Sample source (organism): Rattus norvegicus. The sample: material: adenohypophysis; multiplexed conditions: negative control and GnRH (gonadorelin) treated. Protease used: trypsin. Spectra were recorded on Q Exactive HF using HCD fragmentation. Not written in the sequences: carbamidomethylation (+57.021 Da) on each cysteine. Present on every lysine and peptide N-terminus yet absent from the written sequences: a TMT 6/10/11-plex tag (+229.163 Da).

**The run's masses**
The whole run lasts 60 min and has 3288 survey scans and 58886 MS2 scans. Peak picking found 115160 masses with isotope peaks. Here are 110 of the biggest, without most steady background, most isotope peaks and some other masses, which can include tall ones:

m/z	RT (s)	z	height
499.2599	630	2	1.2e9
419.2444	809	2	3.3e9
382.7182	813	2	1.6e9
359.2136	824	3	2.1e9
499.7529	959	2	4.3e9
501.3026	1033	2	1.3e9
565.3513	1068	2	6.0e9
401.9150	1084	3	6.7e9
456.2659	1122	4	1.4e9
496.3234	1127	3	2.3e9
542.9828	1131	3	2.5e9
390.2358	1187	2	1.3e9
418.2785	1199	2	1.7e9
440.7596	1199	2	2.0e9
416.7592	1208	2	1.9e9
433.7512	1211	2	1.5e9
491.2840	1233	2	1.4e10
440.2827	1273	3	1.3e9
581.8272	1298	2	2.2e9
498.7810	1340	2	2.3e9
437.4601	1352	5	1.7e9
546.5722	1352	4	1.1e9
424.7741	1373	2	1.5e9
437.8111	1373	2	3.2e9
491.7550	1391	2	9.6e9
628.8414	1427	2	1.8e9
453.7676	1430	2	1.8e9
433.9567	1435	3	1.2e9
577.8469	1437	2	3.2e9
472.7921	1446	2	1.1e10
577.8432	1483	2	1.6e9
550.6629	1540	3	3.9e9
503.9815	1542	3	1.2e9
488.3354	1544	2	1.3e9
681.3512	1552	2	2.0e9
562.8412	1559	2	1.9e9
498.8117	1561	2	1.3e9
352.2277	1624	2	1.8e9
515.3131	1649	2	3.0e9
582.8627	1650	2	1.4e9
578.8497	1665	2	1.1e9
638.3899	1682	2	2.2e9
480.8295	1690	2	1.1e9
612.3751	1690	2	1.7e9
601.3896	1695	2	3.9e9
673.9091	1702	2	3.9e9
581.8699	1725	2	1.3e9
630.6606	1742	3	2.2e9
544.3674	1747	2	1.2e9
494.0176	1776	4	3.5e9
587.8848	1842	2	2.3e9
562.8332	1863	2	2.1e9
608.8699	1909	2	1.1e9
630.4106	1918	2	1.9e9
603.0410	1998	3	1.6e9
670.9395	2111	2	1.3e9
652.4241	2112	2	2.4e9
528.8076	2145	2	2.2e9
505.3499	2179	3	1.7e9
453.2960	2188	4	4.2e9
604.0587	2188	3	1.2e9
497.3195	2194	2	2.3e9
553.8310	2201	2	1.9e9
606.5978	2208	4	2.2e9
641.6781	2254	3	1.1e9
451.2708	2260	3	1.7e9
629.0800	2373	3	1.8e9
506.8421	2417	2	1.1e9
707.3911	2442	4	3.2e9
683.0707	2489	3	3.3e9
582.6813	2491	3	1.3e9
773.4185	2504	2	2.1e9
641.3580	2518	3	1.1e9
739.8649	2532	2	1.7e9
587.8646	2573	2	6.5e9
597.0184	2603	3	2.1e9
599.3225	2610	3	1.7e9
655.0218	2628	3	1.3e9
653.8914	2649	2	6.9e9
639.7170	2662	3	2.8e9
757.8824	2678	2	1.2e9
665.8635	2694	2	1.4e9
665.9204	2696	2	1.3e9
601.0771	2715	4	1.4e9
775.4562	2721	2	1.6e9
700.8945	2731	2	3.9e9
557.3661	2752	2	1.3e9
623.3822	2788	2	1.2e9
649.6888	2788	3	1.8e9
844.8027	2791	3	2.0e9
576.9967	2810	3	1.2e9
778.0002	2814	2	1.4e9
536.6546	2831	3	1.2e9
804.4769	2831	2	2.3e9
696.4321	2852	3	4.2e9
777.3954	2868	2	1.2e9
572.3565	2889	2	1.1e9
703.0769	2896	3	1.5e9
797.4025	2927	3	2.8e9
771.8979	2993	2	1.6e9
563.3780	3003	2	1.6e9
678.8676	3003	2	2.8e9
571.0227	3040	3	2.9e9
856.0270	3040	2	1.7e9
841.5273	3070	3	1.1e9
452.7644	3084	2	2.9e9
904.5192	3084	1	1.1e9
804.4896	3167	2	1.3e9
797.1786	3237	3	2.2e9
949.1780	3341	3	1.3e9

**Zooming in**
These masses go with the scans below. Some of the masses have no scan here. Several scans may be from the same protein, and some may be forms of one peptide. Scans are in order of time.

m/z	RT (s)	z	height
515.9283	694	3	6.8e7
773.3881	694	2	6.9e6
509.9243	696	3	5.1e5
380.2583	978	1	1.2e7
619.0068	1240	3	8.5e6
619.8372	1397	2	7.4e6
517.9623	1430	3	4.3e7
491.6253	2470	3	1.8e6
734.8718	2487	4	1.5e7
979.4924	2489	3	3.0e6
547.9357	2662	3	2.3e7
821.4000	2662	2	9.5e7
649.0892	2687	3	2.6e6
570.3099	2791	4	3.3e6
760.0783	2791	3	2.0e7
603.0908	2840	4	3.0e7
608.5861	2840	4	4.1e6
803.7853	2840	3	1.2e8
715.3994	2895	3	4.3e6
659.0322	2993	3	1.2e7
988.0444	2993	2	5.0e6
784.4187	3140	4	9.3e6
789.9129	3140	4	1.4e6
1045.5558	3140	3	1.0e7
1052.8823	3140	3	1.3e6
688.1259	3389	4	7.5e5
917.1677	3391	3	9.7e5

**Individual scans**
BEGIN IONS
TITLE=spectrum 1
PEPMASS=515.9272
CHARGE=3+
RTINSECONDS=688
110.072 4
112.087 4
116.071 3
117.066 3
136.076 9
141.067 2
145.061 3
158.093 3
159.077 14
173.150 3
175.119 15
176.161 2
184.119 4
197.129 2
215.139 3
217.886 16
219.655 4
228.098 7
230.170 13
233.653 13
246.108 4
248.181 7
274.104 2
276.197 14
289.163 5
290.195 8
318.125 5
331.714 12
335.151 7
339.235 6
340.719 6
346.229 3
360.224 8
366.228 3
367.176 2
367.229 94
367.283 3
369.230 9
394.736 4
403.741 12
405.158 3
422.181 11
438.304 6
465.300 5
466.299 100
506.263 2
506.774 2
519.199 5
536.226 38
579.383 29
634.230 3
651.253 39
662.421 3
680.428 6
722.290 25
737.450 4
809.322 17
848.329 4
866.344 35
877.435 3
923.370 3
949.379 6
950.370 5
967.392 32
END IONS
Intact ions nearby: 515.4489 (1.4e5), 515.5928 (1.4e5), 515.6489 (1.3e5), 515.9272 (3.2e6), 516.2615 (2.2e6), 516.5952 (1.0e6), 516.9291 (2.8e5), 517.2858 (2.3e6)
Peaks accounted for:
175.119  y1
335.151  y2
422.181  y3
536.226  y4
651.253  y5
722.290  y6
809.322  y7
866.344  y8
967.392  y9
367.229  b1
184.119  b1(2+)
466.299  b2
233.653  b2(2+)
579.383  b3
290.195  b3(2+)
680.428  b4
340.719  b4(2+)
737.450  b5
369.230  b5(2+)
158.093  y1-NH3
318.125  y2-NH3
519.199  y4-NH3
634.230  y5-NH3
848.329  y8-H2O
949.379  y9-H2O
950.370  y9-NH3
662.421  b4-H2O
331.714  b4-H2O(2+)
360.224  b5-H2O(2+)
403.741  b6-H2O(2+)
339.235  a1
438.304  a2
117.066  int. GS-CO
141.067  int. TG-H2O
145.061  int. GS
159.077  int. TG
197.129  int. LT-H2O
215.139  int. LT
228.098  int. TGS-H2O
246.108  int. TGS
274.104  int. SAD
110.072  imm H
112.087  imm R-NH3
230.170  cleaved tag
Suggested sequence: HVLTGSADNSCR (99%)

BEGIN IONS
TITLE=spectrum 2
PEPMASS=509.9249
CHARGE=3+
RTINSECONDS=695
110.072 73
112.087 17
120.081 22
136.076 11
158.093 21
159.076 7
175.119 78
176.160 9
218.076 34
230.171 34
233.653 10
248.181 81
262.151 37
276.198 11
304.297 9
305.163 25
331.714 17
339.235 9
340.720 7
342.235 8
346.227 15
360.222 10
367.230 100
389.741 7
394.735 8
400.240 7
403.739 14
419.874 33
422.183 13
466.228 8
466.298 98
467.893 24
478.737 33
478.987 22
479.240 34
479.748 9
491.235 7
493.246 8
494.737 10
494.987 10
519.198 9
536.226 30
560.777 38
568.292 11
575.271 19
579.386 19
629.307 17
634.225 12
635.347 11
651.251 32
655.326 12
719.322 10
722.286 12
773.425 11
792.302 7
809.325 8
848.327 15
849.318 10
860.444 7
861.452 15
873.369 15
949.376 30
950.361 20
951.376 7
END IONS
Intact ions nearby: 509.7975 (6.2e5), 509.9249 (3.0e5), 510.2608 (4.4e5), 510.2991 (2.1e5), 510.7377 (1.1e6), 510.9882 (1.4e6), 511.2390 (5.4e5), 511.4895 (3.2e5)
Relative to scan 1, this peptide measures about 18.01 Da lighter. The peaks in common include that scan's b2(2+), b3, y1, y3, y4, y5, y6 and y7. Shifted by that mass, divided by the ion's charge: scan 1's b4(2+) to 331.714, b5(2+) to 360.222, y9 to 949.376.
Peaks accounted for:
175.119  y1
422.183  y3
536.226  y4
651.251  y5
722.286  y6
809.325  y7
949.376  y9
367.230  b1
466.298  b2
233.653  b2(2+)
579.386  b3
331.714  b4(2+)
360.222  b5(2+)
403.739  b6(2+)
158.093  y1-NH3
519.198  y4-NH3
634.225  y5-NH3
792.302  y7-NH3
848.327  y8-H2O
849.318  y8-NH3
394.735  b6-H2O(2+)
339.235  a1
159.076  int. SA
110.072  imm H
112.087  imm R-NH3
230.171  cleaved tag
Suggested sequence: HVLT[-18.0106]GSADNSCR (85%)

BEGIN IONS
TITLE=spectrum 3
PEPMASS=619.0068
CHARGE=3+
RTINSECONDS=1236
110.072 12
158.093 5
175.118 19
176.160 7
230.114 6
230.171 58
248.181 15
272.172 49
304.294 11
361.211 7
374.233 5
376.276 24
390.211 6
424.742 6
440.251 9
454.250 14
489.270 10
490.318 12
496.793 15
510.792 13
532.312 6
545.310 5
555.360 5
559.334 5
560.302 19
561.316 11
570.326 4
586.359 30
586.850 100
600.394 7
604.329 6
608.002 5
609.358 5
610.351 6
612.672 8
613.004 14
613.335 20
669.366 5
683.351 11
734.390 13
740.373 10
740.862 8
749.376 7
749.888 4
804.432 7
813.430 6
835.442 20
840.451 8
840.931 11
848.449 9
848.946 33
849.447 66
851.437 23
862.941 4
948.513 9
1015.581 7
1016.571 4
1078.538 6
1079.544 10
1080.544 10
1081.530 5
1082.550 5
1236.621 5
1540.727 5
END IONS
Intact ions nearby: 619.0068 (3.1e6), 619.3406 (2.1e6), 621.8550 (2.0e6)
Peaks accounted for:
376.276  y1
490.318  y2
734.390  y4
835.442  y5
374.233  b2(2+)
454.250  b3(2+)
510.792  b4(2+)
561.316  b5(2+)
683.351  b7(2+)
740.373  b8(2+)
613.004  parent-H2O(3+)
613.335  parent-NH3(3+)
230.171  cleaved tag
Suggested sequence: KCCLTDENK (99%)

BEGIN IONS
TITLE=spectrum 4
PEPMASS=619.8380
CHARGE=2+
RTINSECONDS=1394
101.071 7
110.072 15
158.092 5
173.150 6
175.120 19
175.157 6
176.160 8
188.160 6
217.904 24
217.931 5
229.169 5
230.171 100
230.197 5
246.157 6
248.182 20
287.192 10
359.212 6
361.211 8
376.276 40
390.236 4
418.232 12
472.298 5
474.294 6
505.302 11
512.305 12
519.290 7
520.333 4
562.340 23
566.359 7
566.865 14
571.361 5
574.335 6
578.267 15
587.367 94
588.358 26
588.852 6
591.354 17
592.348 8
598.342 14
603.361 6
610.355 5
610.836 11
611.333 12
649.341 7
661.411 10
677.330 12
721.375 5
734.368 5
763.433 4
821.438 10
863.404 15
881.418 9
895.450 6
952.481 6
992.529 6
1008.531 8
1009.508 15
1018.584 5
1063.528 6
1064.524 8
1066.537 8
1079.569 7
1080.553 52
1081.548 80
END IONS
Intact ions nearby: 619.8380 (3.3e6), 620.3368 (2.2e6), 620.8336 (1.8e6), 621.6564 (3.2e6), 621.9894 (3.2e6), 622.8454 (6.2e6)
Peaks accounted for:
376.276  y1
562.340  y3
661.411  y4
821.438  y5
952.481  y6
287.192  b1
418.232  b2
578.267  b3
677.330  b4
863.404  b6
390.236  a2
649.341  a4
610.836  parent-H2O(2+)
230.171  cleaved tag
611.333  parent-H2O(2+) M+1
Suggested sequence: GMCVGEK (99%)

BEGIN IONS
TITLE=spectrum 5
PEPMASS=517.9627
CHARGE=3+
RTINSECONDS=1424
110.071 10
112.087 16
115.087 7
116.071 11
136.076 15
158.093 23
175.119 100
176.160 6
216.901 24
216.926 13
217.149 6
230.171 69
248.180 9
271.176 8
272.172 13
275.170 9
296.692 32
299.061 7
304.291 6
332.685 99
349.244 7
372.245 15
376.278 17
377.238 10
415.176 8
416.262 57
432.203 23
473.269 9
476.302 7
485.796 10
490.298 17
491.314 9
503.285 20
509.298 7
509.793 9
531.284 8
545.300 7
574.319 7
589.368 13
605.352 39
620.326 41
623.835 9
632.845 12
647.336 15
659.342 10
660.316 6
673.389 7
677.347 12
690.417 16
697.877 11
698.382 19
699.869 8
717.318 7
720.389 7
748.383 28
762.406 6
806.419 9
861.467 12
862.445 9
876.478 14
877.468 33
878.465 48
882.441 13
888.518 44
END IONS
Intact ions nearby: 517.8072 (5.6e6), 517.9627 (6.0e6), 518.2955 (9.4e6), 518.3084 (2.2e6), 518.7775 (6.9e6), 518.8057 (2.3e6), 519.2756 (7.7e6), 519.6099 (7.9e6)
Peaks accounted for:
175.119  y1
490.298  y4
589.368  y5
690.417  y6
888.518  y8
275.170  b2(2+)
332.685  b3(2+)
632.845  b9(2+)
158.093  y1-NH3
271.176  y2-NH3
473.269  y4-NH3
673.389  y6-NH3
647.336  b3-NH3
623.835  b9-H2O(2+)
112.087  imm R-NH3
136.076  imm Y
230.171  cleaved tag
Suggested sequence: YRDPTTVTTLR (99%)

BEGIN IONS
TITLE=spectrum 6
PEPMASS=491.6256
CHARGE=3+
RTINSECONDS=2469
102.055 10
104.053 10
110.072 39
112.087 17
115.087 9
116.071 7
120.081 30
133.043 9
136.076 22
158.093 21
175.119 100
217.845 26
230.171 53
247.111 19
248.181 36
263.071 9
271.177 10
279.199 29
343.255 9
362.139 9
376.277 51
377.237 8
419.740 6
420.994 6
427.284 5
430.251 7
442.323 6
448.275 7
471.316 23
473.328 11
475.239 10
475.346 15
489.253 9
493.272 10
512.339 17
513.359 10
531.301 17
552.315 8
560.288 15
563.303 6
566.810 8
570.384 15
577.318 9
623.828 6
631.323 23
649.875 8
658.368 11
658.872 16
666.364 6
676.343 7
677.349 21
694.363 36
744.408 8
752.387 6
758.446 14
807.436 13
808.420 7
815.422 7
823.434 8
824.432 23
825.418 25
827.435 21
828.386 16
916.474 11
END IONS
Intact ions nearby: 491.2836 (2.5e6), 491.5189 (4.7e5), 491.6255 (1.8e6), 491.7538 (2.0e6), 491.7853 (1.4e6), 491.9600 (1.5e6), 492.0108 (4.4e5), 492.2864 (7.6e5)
Peaks accounted for:
175.119  y1
279.199  y4(2+)
343.255  b1
471.316  b2
570.384  b3
916.474  b6
649.875  b9(2+)
158.093  y1-NH3
427.284  y3-NH3
815.422  y6-NH3
493.272  y8-NH3(2+)
112.087  imm R-NH3
133.043  imm C(cam)
230.171  cleaved tag
Suggested sequence: LQVACDLLRR (98%)

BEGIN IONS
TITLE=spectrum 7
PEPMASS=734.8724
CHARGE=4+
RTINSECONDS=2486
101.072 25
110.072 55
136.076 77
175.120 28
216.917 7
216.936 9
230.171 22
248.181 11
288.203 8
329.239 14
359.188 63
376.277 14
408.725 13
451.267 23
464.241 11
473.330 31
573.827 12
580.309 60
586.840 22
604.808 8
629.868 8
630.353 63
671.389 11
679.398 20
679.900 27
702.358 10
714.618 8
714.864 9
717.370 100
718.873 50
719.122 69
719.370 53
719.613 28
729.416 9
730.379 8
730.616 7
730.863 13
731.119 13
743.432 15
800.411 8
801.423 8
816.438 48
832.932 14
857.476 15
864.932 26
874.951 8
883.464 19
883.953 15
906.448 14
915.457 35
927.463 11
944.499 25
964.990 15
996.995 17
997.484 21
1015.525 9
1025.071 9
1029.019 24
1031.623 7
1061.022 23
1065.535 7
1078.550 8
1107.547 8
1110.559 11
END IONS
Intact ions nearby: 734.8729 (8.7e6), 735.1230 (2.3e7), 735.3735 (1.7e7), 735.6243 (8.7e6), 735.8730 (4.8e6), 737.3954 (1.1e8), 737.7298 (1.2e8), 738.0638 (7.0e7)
Peaks accounted for:
175.120  y1
288.203  y2
451.267  y3
580.309  y4
717.370  y5
359.188  y5(2+)
816.438  y6
408.725  y6(2+)
944.499  y7
1107.547  y8
604.808  y9(2+)
718.873  y11(2+)
329.239  b1
630.353  b3
743.432  b4
857.476  b5
702.358  b9(2+)
800.411  b11(2+)
864.932  b12(2+)
915.457  b13(2+)
996.995  b14(2+)
1061.022  b15(2+)
1110.559  b16(2+)
927.463  y7-NH3
464.241  y7-NH3(2+)
906.448  b13-H2O(2+)
730.379  parent-H2O(4+)
730.616  parent-NH3(4+)
101.072  imm Q
110.072  imm H
136.076  imm Y
230.171  cleaved tag
719.370  y11(2+) M+1
730.863  parent-NH3(4+) M+1
731.119  parent-NH3(4+) M+2
Suggested sequence: VWDLNM[+15.9949]ENRPVETYQVHEYLR (99%)

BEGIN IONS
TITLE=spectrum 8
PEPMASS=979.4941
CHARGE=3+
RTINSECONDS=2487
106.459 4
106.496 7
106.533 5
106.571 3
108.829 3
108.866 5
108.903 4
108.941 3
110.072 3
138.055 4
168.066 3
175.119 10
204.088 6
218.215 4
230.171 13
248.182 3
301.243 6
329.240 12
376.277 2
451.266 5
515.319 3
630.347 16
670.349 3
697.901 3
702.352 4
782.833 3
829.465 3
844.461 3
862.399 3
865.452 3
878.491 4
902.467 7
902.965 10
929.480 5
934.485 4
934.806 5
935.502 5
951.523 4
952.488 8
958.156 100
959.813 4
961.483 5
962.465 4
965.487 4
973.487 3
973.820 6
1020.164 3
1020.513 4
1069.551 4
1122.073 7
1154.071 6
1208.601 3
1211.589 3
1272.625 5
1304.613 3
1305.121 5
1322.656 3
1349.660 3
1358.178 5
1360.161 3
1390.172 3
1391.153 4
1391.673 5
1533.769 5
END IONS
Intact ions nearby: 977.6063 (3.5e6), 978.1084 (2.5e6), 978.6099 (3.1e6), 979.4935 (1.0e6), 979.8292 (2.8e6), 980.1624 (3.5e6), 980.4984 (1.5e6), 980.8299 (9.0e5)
The same neutral mass as scan 7, at another charge and at about the same time. The peaks in common include that scan's b1, b3, b9(2+), y1 and y3.
Peaks accounted for:
175.119  y1
451.266  y3
1208.601  y9
1533.769  y12
902.467  y14(2+)
1154.071  y18(2+)
1211.589  y19(2+)
1304.613  y20(2+)
329.240  b1
515.319  b2
630.347  b3
702.352  b9(2+)
1122.073  y18-CH4SO(2+)
1272.625  y20-CH4SO(2+)
1069.551  b7-CH4SO
301.243  a1
958.156  parent-CH4SO(3+)
973.487  parent-H2O(3+)
973.820  parent-NH3(3+)
110.072  imm H
230.171  cleaved tag
902.965  y14(2+) M+1
1305.121  y20(2+) M+1
Suggested sequence: VWDLNM[+15.9949]ENRPVETYQVHEYLR (90%)

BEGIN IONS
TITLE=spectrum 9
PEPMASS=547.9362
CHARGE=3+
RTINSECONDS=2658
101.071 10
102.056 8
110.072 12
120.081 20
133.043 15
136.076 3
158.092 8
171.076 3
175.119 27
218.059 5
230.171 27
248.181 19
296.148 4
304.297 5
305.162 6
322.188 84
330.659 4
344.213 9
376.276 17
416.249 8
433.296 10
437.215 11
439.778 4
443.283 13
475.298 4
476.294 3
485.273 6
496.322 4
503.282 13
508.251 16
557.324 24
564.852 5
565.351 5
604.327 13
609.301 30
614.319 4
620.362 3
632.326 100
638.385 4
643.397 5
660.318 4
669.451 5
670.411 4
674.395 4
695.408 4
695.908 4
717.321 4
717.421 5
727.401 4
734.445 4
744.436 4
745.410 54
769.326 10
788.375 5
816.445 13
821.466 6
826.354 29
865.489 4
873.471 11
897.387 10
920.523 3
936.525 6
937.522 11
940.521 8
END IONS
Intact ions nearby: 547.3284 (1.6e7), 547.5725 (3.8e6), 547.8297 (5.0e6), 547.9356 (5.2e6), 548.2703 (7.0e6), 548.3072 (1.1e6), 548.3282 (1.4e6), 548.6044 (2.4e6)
Peaks accounted for:
175.119  y1
322.188  y2
437.215  y3
508.251  y4
609.301  y5
769.326  y6
826.354  y7
897.387  y8
416.249  b1
503.282  b2
632.326  b3
745.410  b4
816.445  b5
873.471  b6
158.092  y1-NH3
305.162  y2-NH3
296.148  y5-H2O(2+)
485.273  b2-H2O
614.319  b3-H2O
727.401  b4-H2O
604.327  a3
218.059  int. GC
102.056  imm E
120.081  imm F
133.043  imm C(cam)
230.171  cleaved tag
Suggested sequence: WSELAGCTADFR (99%)

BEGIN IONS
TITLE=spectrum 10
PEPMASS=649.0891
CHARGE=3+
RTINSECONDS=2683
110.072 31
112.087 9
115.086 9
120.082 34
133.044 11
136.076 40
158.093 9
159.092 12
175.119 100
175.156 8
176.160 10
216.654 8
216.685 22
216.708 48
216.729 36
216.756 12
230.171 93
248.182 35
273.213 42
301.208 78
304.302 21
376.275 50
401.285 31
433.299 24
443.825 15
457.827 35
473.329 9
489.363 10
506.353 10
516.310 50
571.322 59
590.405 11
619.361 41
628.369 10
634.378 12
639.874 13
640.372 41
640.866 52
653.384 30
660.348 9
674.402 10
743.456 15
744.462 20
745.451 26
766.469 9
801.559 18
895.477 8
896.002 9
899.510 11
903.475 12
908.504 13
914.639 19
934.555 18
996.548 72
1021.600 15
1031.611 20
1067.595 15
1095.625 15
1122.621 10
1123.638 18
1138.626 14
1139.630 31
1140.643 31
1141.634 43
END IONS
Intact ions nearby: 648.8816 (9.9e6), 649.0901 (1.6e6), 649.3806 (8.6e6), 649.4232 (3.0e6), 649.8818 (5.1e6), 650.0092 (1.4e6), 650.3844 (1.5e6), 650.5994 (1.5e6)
Peaks accounted for:
376.275  y1
433.299  y2
653.384  y4
766.469  y5
934.555  y7
1031.611  y8
516.310  y8(2+)
801.559  b3
401.285  b3(2+)
914.639  b4
457.827  b4(2+)
506.353  b5(2+)
590.405  b7(2+)
136.076  imm Y
230.171  cleaved tag
Suggested sequence: KLTIPPALGYGK (99%)
Looks chimeric with: APYIAYLTR (2+), giving y1 175.119, b5 745.451, b6 908.504, y8 996.548, b7 1021.600

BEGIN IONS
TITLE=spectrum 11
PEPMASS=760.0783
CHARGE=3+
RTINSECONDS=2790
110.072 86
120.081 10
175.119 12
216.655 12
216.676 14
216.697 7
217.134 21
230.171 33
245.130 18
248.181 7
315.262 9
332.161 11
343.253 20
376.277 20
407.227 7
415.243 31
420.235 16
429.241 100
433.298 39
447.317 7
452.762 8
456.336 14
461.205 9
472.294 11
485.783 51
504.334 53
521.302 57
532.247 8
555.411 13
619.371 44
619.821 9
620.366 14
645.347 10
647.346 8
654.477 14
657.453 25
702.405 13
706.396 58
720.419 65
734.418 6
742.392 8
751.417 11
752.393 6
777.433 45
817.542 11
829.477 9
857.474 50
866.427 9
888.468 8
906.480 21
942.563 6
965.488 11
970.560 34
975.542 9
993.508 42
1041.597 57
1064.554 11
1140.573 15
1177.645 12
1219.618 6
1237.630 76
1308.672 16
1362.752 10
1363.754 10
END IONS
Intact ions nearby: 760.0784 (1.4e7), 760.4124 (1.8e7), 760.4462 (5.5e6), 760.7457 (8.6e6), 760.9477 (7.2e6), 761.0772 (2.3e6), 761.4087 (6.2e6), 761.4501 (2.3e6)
Peaks accounted for:
376.277  y1
433.298  y2
504.334  y3
706.396  y5
777.433  y6
906.480  y7
993.508  y8
1140.573  y9
1237.630  y10
1308.672  y11
472.294  b2
619.371  b3
720.419  b4
857.474  b5
429.241  b5(2+)
970.560  b6
485.783  b6(2+)
1041.597  b7
521.302  b7(2+)
888.468  y7-H2O
1219.618  y10-H2O
702.405  b4-H2O
420.235  b5-H2O(2+)
742.392  b11-H2O(2+)
829.477  a5
942.563  a6
217.134  int. PF-CO
245.130  int. PF
332.161  int. PFS
461.205  int. PFSE
110.072  imm H
120.081  imm F
230.171  cleaved tag
Suggested sequence: EIFTHLAPFSEASDAGK (90%); IEFTHLAPFSEASDAGK (5%)

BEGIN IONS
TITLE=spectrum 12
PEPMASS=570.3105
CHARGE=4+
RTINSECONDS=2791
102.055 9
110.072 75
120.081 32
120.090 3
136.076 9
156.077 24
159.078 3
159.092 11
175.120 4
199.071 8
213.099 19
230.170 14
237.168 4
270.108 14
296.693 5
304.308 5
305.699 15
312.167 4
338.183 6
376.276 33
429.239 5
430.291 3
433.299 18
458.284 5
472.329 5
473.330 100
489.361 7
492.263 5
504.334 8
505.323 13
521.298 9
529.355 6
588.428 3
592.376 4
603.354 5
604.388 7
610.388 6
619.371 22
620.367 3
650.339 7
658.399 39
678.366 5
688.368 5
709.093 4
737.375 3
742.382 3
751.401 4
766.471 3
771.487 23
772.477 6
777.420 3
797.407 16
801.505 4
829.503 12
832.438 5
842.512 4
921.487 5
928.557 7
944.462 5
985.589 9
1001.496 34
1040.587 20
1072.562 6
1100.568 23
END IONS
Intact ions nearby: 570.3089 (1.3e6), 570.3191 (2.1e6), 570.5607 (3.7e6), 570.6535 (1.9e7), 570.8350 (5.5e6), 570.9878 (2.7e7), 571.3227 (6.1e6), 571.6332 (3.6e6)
The same neutral mass as scan 11, at another charge and at about the same time. The peaks in common include that scan's b3, b5(2+), b7(2+), y1, y2, y3 and y6.
Peaks accounted for:
376.276  y1
433.299  y2
504.334  y3
777.420  y6
619.371  b3
429.239  b5(2+)
521.298  b7(2+)
751.401  b11(2+)
742.382  b11-H2O(2+)
102.055  imm E
110.072  imm H
120.081  imm F
230.170  cleaved tag
Suggested sequence: EIFTHLAPFSEASDAGK (90%)
Looks chimeric with: FDASFFGVHPK (3+), giving y2 473.330, b2 492.263, y3 610.388, b4 650.339, b5 797.407, b7 1001.496, b8 1100.568

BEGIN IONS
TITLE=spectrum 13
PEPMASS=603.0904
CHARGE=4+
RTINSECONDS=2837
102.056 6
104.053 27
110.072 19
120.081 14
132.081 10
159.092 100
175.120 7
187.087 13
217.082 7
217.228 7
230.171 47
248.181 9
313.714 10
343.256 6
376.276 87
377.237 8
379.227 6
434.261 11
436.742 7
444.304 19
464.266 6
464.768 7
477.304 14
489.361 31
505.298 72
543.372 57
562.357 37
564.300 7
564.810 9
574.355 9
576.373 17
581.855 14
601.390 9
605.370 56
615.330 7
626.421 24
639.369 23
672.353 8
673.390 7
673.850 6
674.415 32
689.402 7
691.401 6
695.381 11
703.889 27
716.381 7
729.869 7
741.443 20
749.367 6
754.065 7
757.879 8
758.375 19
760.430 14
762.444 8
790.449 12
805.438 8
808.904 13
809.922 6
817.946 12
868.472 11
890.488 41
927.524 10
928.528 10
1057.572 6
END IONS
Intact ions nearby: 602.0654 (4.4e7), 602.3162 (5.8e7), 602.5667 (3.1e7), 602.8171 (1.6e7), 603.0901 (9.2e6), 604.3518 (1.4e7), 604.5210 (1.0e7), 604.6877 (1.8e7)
Peaks accounted for:
376.276  y1
562.357  y2
691.401  y3
805.438  y4
581.855  y5(2+)
639.369  y6(2+)
703.889  y7(2+)
760.430  y8(2+)
817.946  y9(2+)
868.472  y10(2+)
343.256  b1
444.304  b2
543.372  b3
674.415  b4
890.488  b6
673.390  y3-H2O
695.381  y7-NH3(2+)
217.082  int. TD
716.381  int. EDKN
102.056  imm E
104.053  imm M
159.092  imm W
230.171  cleaved tag
Suggested sequence: LTVMTDLEDKNEWK (99%)
Looks chimeric with: FGAVWTGDNTAEWDHLK (4+), giving b2 434.261, y2 489.361, b3 505.298, y3 626.421, b5 790.449, y5 927.524

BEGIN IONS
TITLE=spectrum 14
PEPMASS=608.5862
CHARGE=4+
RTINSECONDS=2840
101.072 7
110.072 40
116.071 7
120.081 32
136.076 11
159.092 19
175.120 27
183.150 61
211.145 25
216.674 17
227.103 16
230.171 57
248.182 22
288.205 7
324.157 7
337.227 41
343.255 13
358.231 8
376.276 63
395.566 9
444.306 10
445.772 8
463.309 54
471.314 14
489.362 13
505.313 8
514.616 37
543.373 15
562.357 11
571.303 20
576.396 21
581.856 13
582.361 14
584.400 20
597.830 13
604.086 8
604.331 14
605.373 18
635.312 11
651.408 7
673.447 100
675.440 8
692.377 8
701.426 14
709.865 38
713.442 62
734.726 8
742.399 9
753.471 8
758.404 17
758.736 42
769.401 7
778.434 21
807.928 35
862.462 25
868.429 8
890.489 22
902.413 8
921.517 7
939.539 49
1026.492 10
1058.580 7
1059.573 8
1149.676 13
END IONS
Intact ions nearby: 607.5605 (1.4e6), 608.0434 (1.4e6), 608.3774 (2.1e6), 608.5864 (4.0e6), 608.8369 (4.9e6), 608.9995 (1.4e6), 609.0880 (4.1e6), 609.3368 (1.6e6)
Compared with scan 13, this peptide measures about 21.98 Da heavier. The peaks in common include scan 13's b1, b2, b3, b6, y1, y2 and y5(2+).
Peaks accounted for:
376.276  y1
562.357  y2
581.856  y5(2+)
514.616  y8(3+)
343.255  b1
444.306  b2
543.373  b3
890.489  b6
862.462  b11-NH3(2+)
604.086  parent-H2O(4+)
604.331  parent-NH3(4+)
159.092  imm W
230.171  cleaved tag
582.361  y5(2+) M+1
Suggested sequence: LTVMTDLEDKNEWK + a sodium ion in place of a proton (+21.982 Da) (site open) (90%)

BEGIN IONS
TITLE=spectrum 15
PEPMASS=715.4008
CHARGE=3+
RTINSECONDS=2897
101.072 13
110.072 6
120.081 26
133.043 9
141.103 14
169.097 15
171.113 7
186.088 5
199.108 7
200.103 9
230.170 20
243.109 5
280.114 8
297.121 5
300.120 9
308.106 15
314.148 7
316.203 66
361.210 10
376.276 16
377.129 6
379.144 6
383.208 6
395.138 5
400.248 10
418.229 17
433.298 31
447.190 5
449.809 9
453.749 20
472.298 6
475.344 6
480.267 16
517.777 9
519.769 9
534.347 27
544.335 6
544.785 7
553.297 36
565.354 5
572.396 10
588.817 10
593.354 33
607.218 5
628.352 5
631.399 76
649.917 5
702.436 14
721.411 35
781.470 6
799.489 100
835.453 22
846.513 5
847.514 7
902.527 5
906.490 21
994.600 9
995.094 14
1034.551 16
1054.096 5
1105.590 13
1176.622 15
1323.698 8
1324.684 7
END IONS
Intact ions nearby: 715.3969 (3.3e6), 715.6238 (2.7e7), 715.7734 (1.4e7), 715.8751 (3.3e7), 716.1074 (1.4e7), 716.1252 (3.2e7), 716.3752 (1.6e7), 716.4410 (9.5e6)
Peaks accounted for:
376.276  y1
475.344  y2
846.513  y5
628.352  b4
383.208  b5(2+)
519.769  b7(2+)
110.072  imm H
120.081  imm F
133.043  imm C(cam)
230.170  cleaved tag
Suggested sequence: DPVSHICFIEEIVK (90%)
Looks chimeric with: YSIQNAQAAFCFSETIPAPTGK (4+), giving y2 433.298, b2 480.267, y3 534.347, b3 593.354, y4 631.399, y5 702.436, b4 721.411, y6 799.489, b5 835.453, b6 906.490, b7 1034.551, b8 1105.590, b9 1176.622, b10 1323.698

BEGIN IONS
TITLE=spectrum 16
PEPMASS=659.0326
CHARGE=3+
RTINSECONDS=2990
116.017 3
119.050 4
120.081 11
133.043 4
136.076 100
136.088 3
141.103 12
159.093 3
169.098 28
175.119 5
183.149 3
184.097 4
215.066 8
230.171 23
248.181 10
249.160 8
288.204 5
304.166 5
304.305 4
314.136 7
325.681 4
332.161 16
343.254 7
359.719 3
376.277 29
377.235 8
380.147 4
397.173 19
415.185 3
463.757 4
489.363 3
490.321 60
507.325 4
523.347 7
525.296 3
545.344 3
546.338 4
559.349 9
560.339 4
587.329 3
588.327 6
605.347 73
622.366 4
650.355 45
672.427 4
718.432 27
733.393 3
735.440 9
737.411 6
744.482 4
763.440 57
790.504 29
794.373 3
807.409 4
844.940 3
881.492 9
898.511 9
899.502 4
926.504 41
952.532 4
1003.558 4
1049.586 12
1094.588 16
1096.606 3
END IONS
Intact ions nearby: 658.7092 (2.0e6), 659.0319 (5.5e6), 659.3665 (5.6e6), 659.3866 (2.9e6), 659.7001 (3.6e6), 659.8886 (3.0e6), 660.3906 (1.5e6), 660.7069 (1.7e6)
Peaks accounted for:
376.277  y1
605.347  y3
718.432  y4
359.719  y4(2+)
881.492  y5
952.532  y6
1049.586  y7
525.296  y7(2+)
377.235  b1
490.321  b2
650.355  b3
763.440  b4
926.504  b5
1094.588  b7
622.366  a3
735.440  a4
898.511  a5
141.103  int. PA-CO
169.098  int. PA
332.161  int. YPA
120.081  imm F
133.043  imm C(cam)
136.076  imm Y
230.171  cleaved tag
Suggested sequence: FICIYPAYLN[+0.9840]NK (75%); FICIYPAYLNN[+0.9840]K (20%)

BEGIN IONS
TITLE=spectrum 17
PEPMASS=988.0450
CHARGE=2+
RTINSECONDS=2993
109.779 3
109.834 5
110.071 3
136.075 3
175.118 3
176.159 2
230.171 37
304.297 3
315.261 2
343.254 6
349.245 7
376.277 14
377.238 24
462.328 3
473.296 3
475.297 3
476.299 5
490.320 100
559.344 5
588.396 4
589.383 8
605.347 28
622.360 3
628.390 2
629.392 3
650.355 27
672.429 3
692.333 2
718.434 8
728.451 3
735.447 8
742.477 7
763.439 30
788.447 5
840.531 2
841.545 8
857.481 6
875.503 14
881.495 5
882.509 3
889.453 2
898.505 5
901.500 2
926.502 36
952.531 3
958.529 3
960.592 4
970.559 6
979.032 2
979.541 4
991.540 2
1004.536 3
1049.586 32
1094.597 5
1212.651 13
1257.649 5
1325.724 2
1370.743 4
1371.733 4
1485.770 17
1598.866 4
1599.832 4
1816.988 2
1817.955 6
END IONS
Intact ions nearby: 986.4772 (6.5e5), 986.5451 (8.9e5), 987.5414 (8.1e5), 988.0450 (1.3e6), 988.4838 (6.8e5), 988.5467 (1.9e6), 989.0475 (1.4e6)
Peaks accounted for:
376.277  y1
605.347  y3
718.434  y4
881.495  y5
952.531  y6
1049.586  y7
1212.651  y8
1325.724  y9
1598.866  y11
377.238  b1
490.320  b2
650.355  b3
763.439  b4
926.502  b5
1094.597  b7
1257.649  b8
1370.743  b9
1485.770  b10
473.296  y2-NH3
349.245  a1
462.328  a2
622.360  a3
735.447  a4
898.505  a5
979.032  parent-H2O(2+)
979.541  parent-NH3(2+)
136.075  imm Y
230.171  cleaved tag
Suggested sequence: FICIYPAYLN[+0.9840]NK (85%); FICIYPAYLNN[+0.9840]K (15%)

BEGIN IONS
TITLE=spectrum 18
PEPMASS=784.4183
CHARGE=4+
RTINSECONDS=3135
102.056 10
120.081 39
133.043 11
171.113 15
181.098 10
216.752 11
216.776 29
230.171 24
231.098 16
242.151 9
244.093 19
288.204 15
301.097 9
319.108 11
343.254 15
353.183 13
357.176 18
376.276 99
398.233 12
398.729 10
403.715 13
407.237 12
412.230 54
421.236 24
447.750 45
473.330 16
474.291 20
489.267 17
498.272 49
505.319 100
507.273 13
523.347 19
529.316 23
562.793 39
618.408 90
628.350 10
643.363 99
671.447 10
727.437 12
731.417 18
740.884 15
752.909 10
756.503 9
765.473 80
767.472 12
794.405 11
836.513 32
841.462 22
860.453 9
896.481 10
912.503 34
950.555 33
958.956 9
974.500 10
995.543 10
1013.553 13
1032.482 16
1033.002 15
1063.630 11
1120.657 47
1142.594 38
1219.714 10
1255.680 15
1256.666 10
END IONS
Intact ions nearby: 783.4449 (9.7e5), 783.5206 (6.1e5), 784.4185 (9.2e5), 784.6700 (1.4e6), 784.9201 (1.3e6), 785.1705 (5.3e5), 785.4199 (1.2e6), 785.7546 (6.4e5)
Peaks accounted for:
376.276  y1
505.319  y2
618.408  y3
765.473  y4
836.513  y5
950.555  y6
1063.630  y7
1120.657  y8
1219.714  y9
529.316  b3
643.363  b4
841.462  b6
912.503  b7
1013.553  b8
1142.594  b9
1255.680  b10
995.543  b8-H2O
171.113  int. AV
231.098  int. TE
242.151  int. IQ
244.093  int. EN
301.097  int. CSA-H2O
319.108  int. CSA
357.176  int. IQD
102.056  imm E
120.081  imm F
133.043  imm C(cam)
230.171  cleaved tag
Suggested sequence: AVENPTATEIQDVCSAVGLNAFLEK (99%)

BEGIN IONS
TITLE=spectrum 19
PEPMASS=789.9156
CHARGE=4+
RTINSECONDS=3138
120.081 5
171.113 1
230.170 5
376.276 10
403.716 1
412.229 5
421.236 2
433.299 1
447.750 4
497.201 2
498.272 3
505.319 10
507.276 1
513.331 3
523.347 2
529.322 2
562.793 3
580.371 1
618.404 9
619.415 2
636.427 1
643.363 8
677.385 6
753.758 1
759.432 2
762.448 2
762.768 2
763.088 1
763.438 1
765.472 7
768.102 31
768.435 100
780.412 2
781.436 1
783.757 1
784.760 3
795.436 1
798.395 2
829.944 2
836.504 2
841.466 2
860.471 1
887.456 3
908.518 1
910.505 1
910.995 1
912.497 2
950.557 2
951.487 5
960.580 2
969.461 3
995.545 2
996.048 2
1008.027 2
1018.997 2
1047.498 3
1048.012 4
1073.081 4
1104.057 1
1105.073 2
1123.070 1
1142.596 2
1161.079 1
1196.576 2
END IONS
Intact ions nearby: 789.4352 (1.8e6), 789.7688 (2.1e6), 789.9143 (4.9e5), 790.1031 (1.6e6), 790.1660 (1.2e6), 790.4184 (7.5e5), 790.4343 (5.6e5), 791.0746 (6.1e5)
Peaks accounted for: none made
Suggested sequence: no confident match

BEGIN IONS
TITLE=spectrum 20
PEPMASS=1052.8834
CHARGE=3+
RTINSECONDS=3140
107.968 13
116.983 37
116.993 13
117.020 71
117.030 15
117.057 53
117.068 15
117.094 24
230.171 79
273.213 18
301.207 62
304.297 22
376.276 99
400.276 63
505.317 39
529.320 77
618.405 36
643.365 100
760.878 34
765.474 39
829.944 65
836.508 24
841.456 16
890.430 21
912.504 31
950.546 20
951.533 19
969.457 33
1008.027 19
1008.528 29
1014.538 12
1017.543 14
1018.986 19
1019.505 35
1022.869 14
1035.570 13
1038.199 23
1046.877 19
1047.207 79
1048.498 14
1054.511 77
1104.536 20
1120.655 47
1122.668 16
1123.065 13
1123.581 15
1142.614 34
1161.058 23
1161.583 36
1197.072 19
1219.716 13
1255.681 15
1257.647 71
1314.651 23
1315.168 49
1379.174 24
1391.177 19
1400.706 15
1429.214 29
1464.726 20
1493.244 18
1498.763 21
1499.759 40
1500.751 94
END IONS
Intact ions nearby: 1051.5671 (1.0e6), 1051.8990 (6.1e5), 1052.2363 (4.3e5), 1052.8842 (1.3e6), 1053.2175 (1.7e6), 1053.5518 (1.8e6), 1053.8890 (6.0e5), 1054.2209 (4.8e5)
Peaks accounted for: none made
Suggested sequence: no reliable match

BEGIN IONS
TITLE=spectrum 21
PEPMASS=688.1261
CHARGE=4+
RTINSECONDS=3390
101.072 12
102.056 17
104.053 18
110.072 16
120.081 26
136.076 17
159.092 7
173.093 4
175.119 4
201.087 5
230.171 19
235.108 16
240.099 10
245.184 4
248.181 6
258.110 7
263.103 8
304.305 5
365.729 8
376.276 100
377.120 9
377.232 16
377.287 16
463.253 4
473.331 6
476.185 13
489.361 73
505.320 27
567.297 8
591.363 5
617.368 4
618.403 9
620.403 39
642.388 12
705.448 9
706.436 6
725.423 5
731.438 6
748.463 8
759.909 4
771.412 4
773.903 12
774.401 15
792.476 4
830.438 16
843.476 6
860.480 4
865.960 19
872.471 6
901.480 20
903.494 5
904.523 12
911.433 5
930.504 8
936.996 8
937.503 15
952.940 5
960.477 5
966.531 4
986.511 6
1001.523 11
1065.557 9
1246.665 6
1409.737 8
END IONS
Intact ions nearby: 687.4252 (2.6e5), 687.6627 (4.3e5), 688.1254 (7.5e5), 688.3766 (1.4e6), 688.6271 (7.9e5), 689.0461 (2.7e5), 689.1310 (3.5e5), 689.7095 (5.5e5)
Peaks accounted for:
376.276  y1
489.361  y2
245.184  y2(2+)
620.403  y3
748.463  y4
377.232  b1
642.388  b4
872.471  b6
986.511  b7
1246.665  b9
1409.737  b10
773.903  b11(2+)
830.438  b12(2+)
865.960  b13(2+)
901.480  b14(2+)
936.996  b15(2+)
1001.523  b16(2+)
1065.557  b17(2+)
731.438  y4-NH3
860.480  y5-NH3
930.504  y14-H2O(2+)
725.423  b5-H2O
173.093  int. AT
201.087  int. AE
240.099  int. EQ-H2O
258.110  int. EQ
101.072  imm Q
102.056  imm E
104.053  imm M
110.072  imm H
120.081  imm F
136.076  imm Y
230.171  cleaved tag
774.401  b11(2+) M+1
937.503  b15(2+) M+1
Suggested sequence: FPPATENFLYHLAAAEQMLK (99%)

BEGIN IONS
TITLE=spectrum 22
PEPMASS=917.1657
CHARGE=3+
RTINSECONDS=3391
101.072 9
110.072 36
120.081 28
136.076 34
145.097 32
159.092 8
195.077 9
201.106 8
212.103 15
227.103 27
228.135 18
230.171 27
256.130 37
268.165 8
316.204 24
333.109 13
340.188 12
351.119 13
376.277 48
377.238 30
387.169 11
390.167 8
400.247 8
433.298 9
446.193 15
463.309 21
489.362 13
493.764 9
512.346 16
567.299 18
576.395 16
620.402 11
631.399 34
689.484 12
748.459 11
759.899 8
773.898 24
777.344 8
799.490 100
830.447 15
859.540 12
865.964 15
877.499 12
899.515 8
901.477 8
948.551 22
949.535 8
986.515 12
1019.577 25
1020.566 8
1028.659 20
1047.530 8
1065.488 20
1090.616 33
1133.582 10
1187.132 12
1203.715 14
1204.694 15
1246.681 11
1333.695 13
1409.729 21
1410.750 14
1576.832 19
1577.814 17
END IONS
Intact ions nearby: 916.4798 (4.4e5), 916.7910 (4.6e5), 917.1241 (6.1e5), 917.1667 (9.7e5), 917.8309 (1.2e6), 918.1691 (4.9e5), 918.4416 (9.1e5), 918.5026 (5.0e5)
The same neutral mass as scan 21, in a different charge state and at about the same time. The peaks in common include that scan's b11(2+), b12(2+), b13(2+), b14(2+), y1, y2, y3 and y4.
Peaks accounted for:
376.277  y1
489.362  y2
620.402  y3
748.459  y4
877.499  y5
948.551  y6
1019.577  y7
1090.616  y8
1203.715  y9
1187.132  y19(2+)
377.238  b1
986.515  b7
1133.582  b8
1246.681  b9
1409.729  b10
773.898  b11(2+)
830.447  b12(2+)
865.964  b13(2+)
901.477  b14(2+)
101.072  imm Q
110.072  imm H
120.081  imm F
136.076  imm Y
230.171  cleaved tag
Suggested sequence: FPPATENFLYHLAAAEQMLK (99%)

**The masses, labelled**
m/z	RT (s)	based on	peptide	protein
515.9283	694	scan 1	HVLTGSADNSCR	Eif3i
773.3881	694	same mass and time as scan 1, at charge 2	HVLTGSADNSCR	Eif3i
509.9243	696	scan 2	HVLT[-18.0106]GSADNSCR	Eif3i
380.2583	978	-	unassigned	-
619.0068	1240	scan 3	KCCLTDENK	Dennd10
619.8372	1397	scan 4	GMCVGEK	Fkbp9
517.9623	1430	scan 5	YRDPTTVTTLR	Ppp2r2a
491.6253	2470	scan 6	LQVACDLLRR	Cog5
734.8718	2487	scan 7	VWDLNM[+15.9949]ENRPVETYQVHEYLR	Ppp2r2a
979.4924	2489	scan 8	VWDLNM[+15.9949]ENRPVETYQVHEYLR	Ppp2r2a
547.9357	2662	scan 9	WSELAGCTADFR	Lman2
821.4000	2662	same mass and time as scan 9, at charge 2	WSELAGCTADFR	Lman2
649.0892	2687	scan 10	KLTIPPALGYGK	a variant or close relative of Fkbp9
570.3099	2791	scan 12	EIFTHLAPFSEASDAGK	Dennd10
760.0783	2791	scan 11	EIFTHLAPFSEASDAGK	Dennd10
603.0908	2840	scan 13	LTVMTDLEDKNEWK	Lman2
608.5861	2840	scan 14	LTVMTDLEDKNEWK, carrying a sodium ion in place of a proton (+21.982 Da) at an undetermined site	Lman2
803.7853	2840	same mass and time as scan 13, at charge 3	LTVMTDLEDKNEWK	Lman2
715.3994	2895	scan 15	DPVSHICFIEEIVK	Cog5
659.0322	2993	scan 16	FICIYPAYLN[+0.9840]NK (site uncertain)	Srp19
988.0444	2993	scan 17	FICIYPAYLN[+0.9840]NK (site uncertain)	Srp19
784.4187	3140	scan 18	AVENPTATEIQDVCSAVGLNAFLEK	Srp19
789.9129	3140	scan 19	unassigned	-
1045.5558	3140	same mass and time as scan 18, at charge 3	AVENPTATEIQDVCSAVGLNAFLEK	Srp19
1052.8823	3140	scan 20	unassigned	-
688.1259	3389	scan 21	FPPATENFLYHLAAAEQMLK	Dennd10
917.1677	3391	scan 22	FPPATENFLYHLAAAEQMLK	Dennd10

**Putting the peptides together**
- Scans 3, 11, 12, 21 and 22: 3 peptides of DENN domain containing 10 (Dennd10, A0ABK0LUV8). These scans cover residues 66-74, 327-343 and 356-375 of its 418 residues.
- Scans 4 and 10: 2 peptides of Peptidyl-prolyl cis-trans isomerase FKBP9 (Fkbp9, Q66H94) or of its close relatives.
- Scans 5, 7 and 8: 2 peptides of Serine/threonine-protein phosphatase 2A 55 kDa regulatory subunit B alpha isoform (Ppp2r2a, P36876). These scans cover residues 143-153 and 310-330 of its 447 residues.
- Scans 6 and 15: 2 peptides of Conserved oligomeric Golgi complex subunit 5 (Cog5, A0A8I6G993). These scans cover residues 138-147 and 329-342 of its 856 residues.
- Scans 9, 13 and 14: 2 peptides of Lman2 protein (Lman2, B0BNG3). These scans cover residues 198-209 and 226-239 of its 358 residues.
- Scans 16, 17 and 18: 2 peptides of Signal recognition particle 19 kDa protein (Srp19, A0A8I6AFH8). These scans cover residues 15-26 and 40-64 of its 144 residues.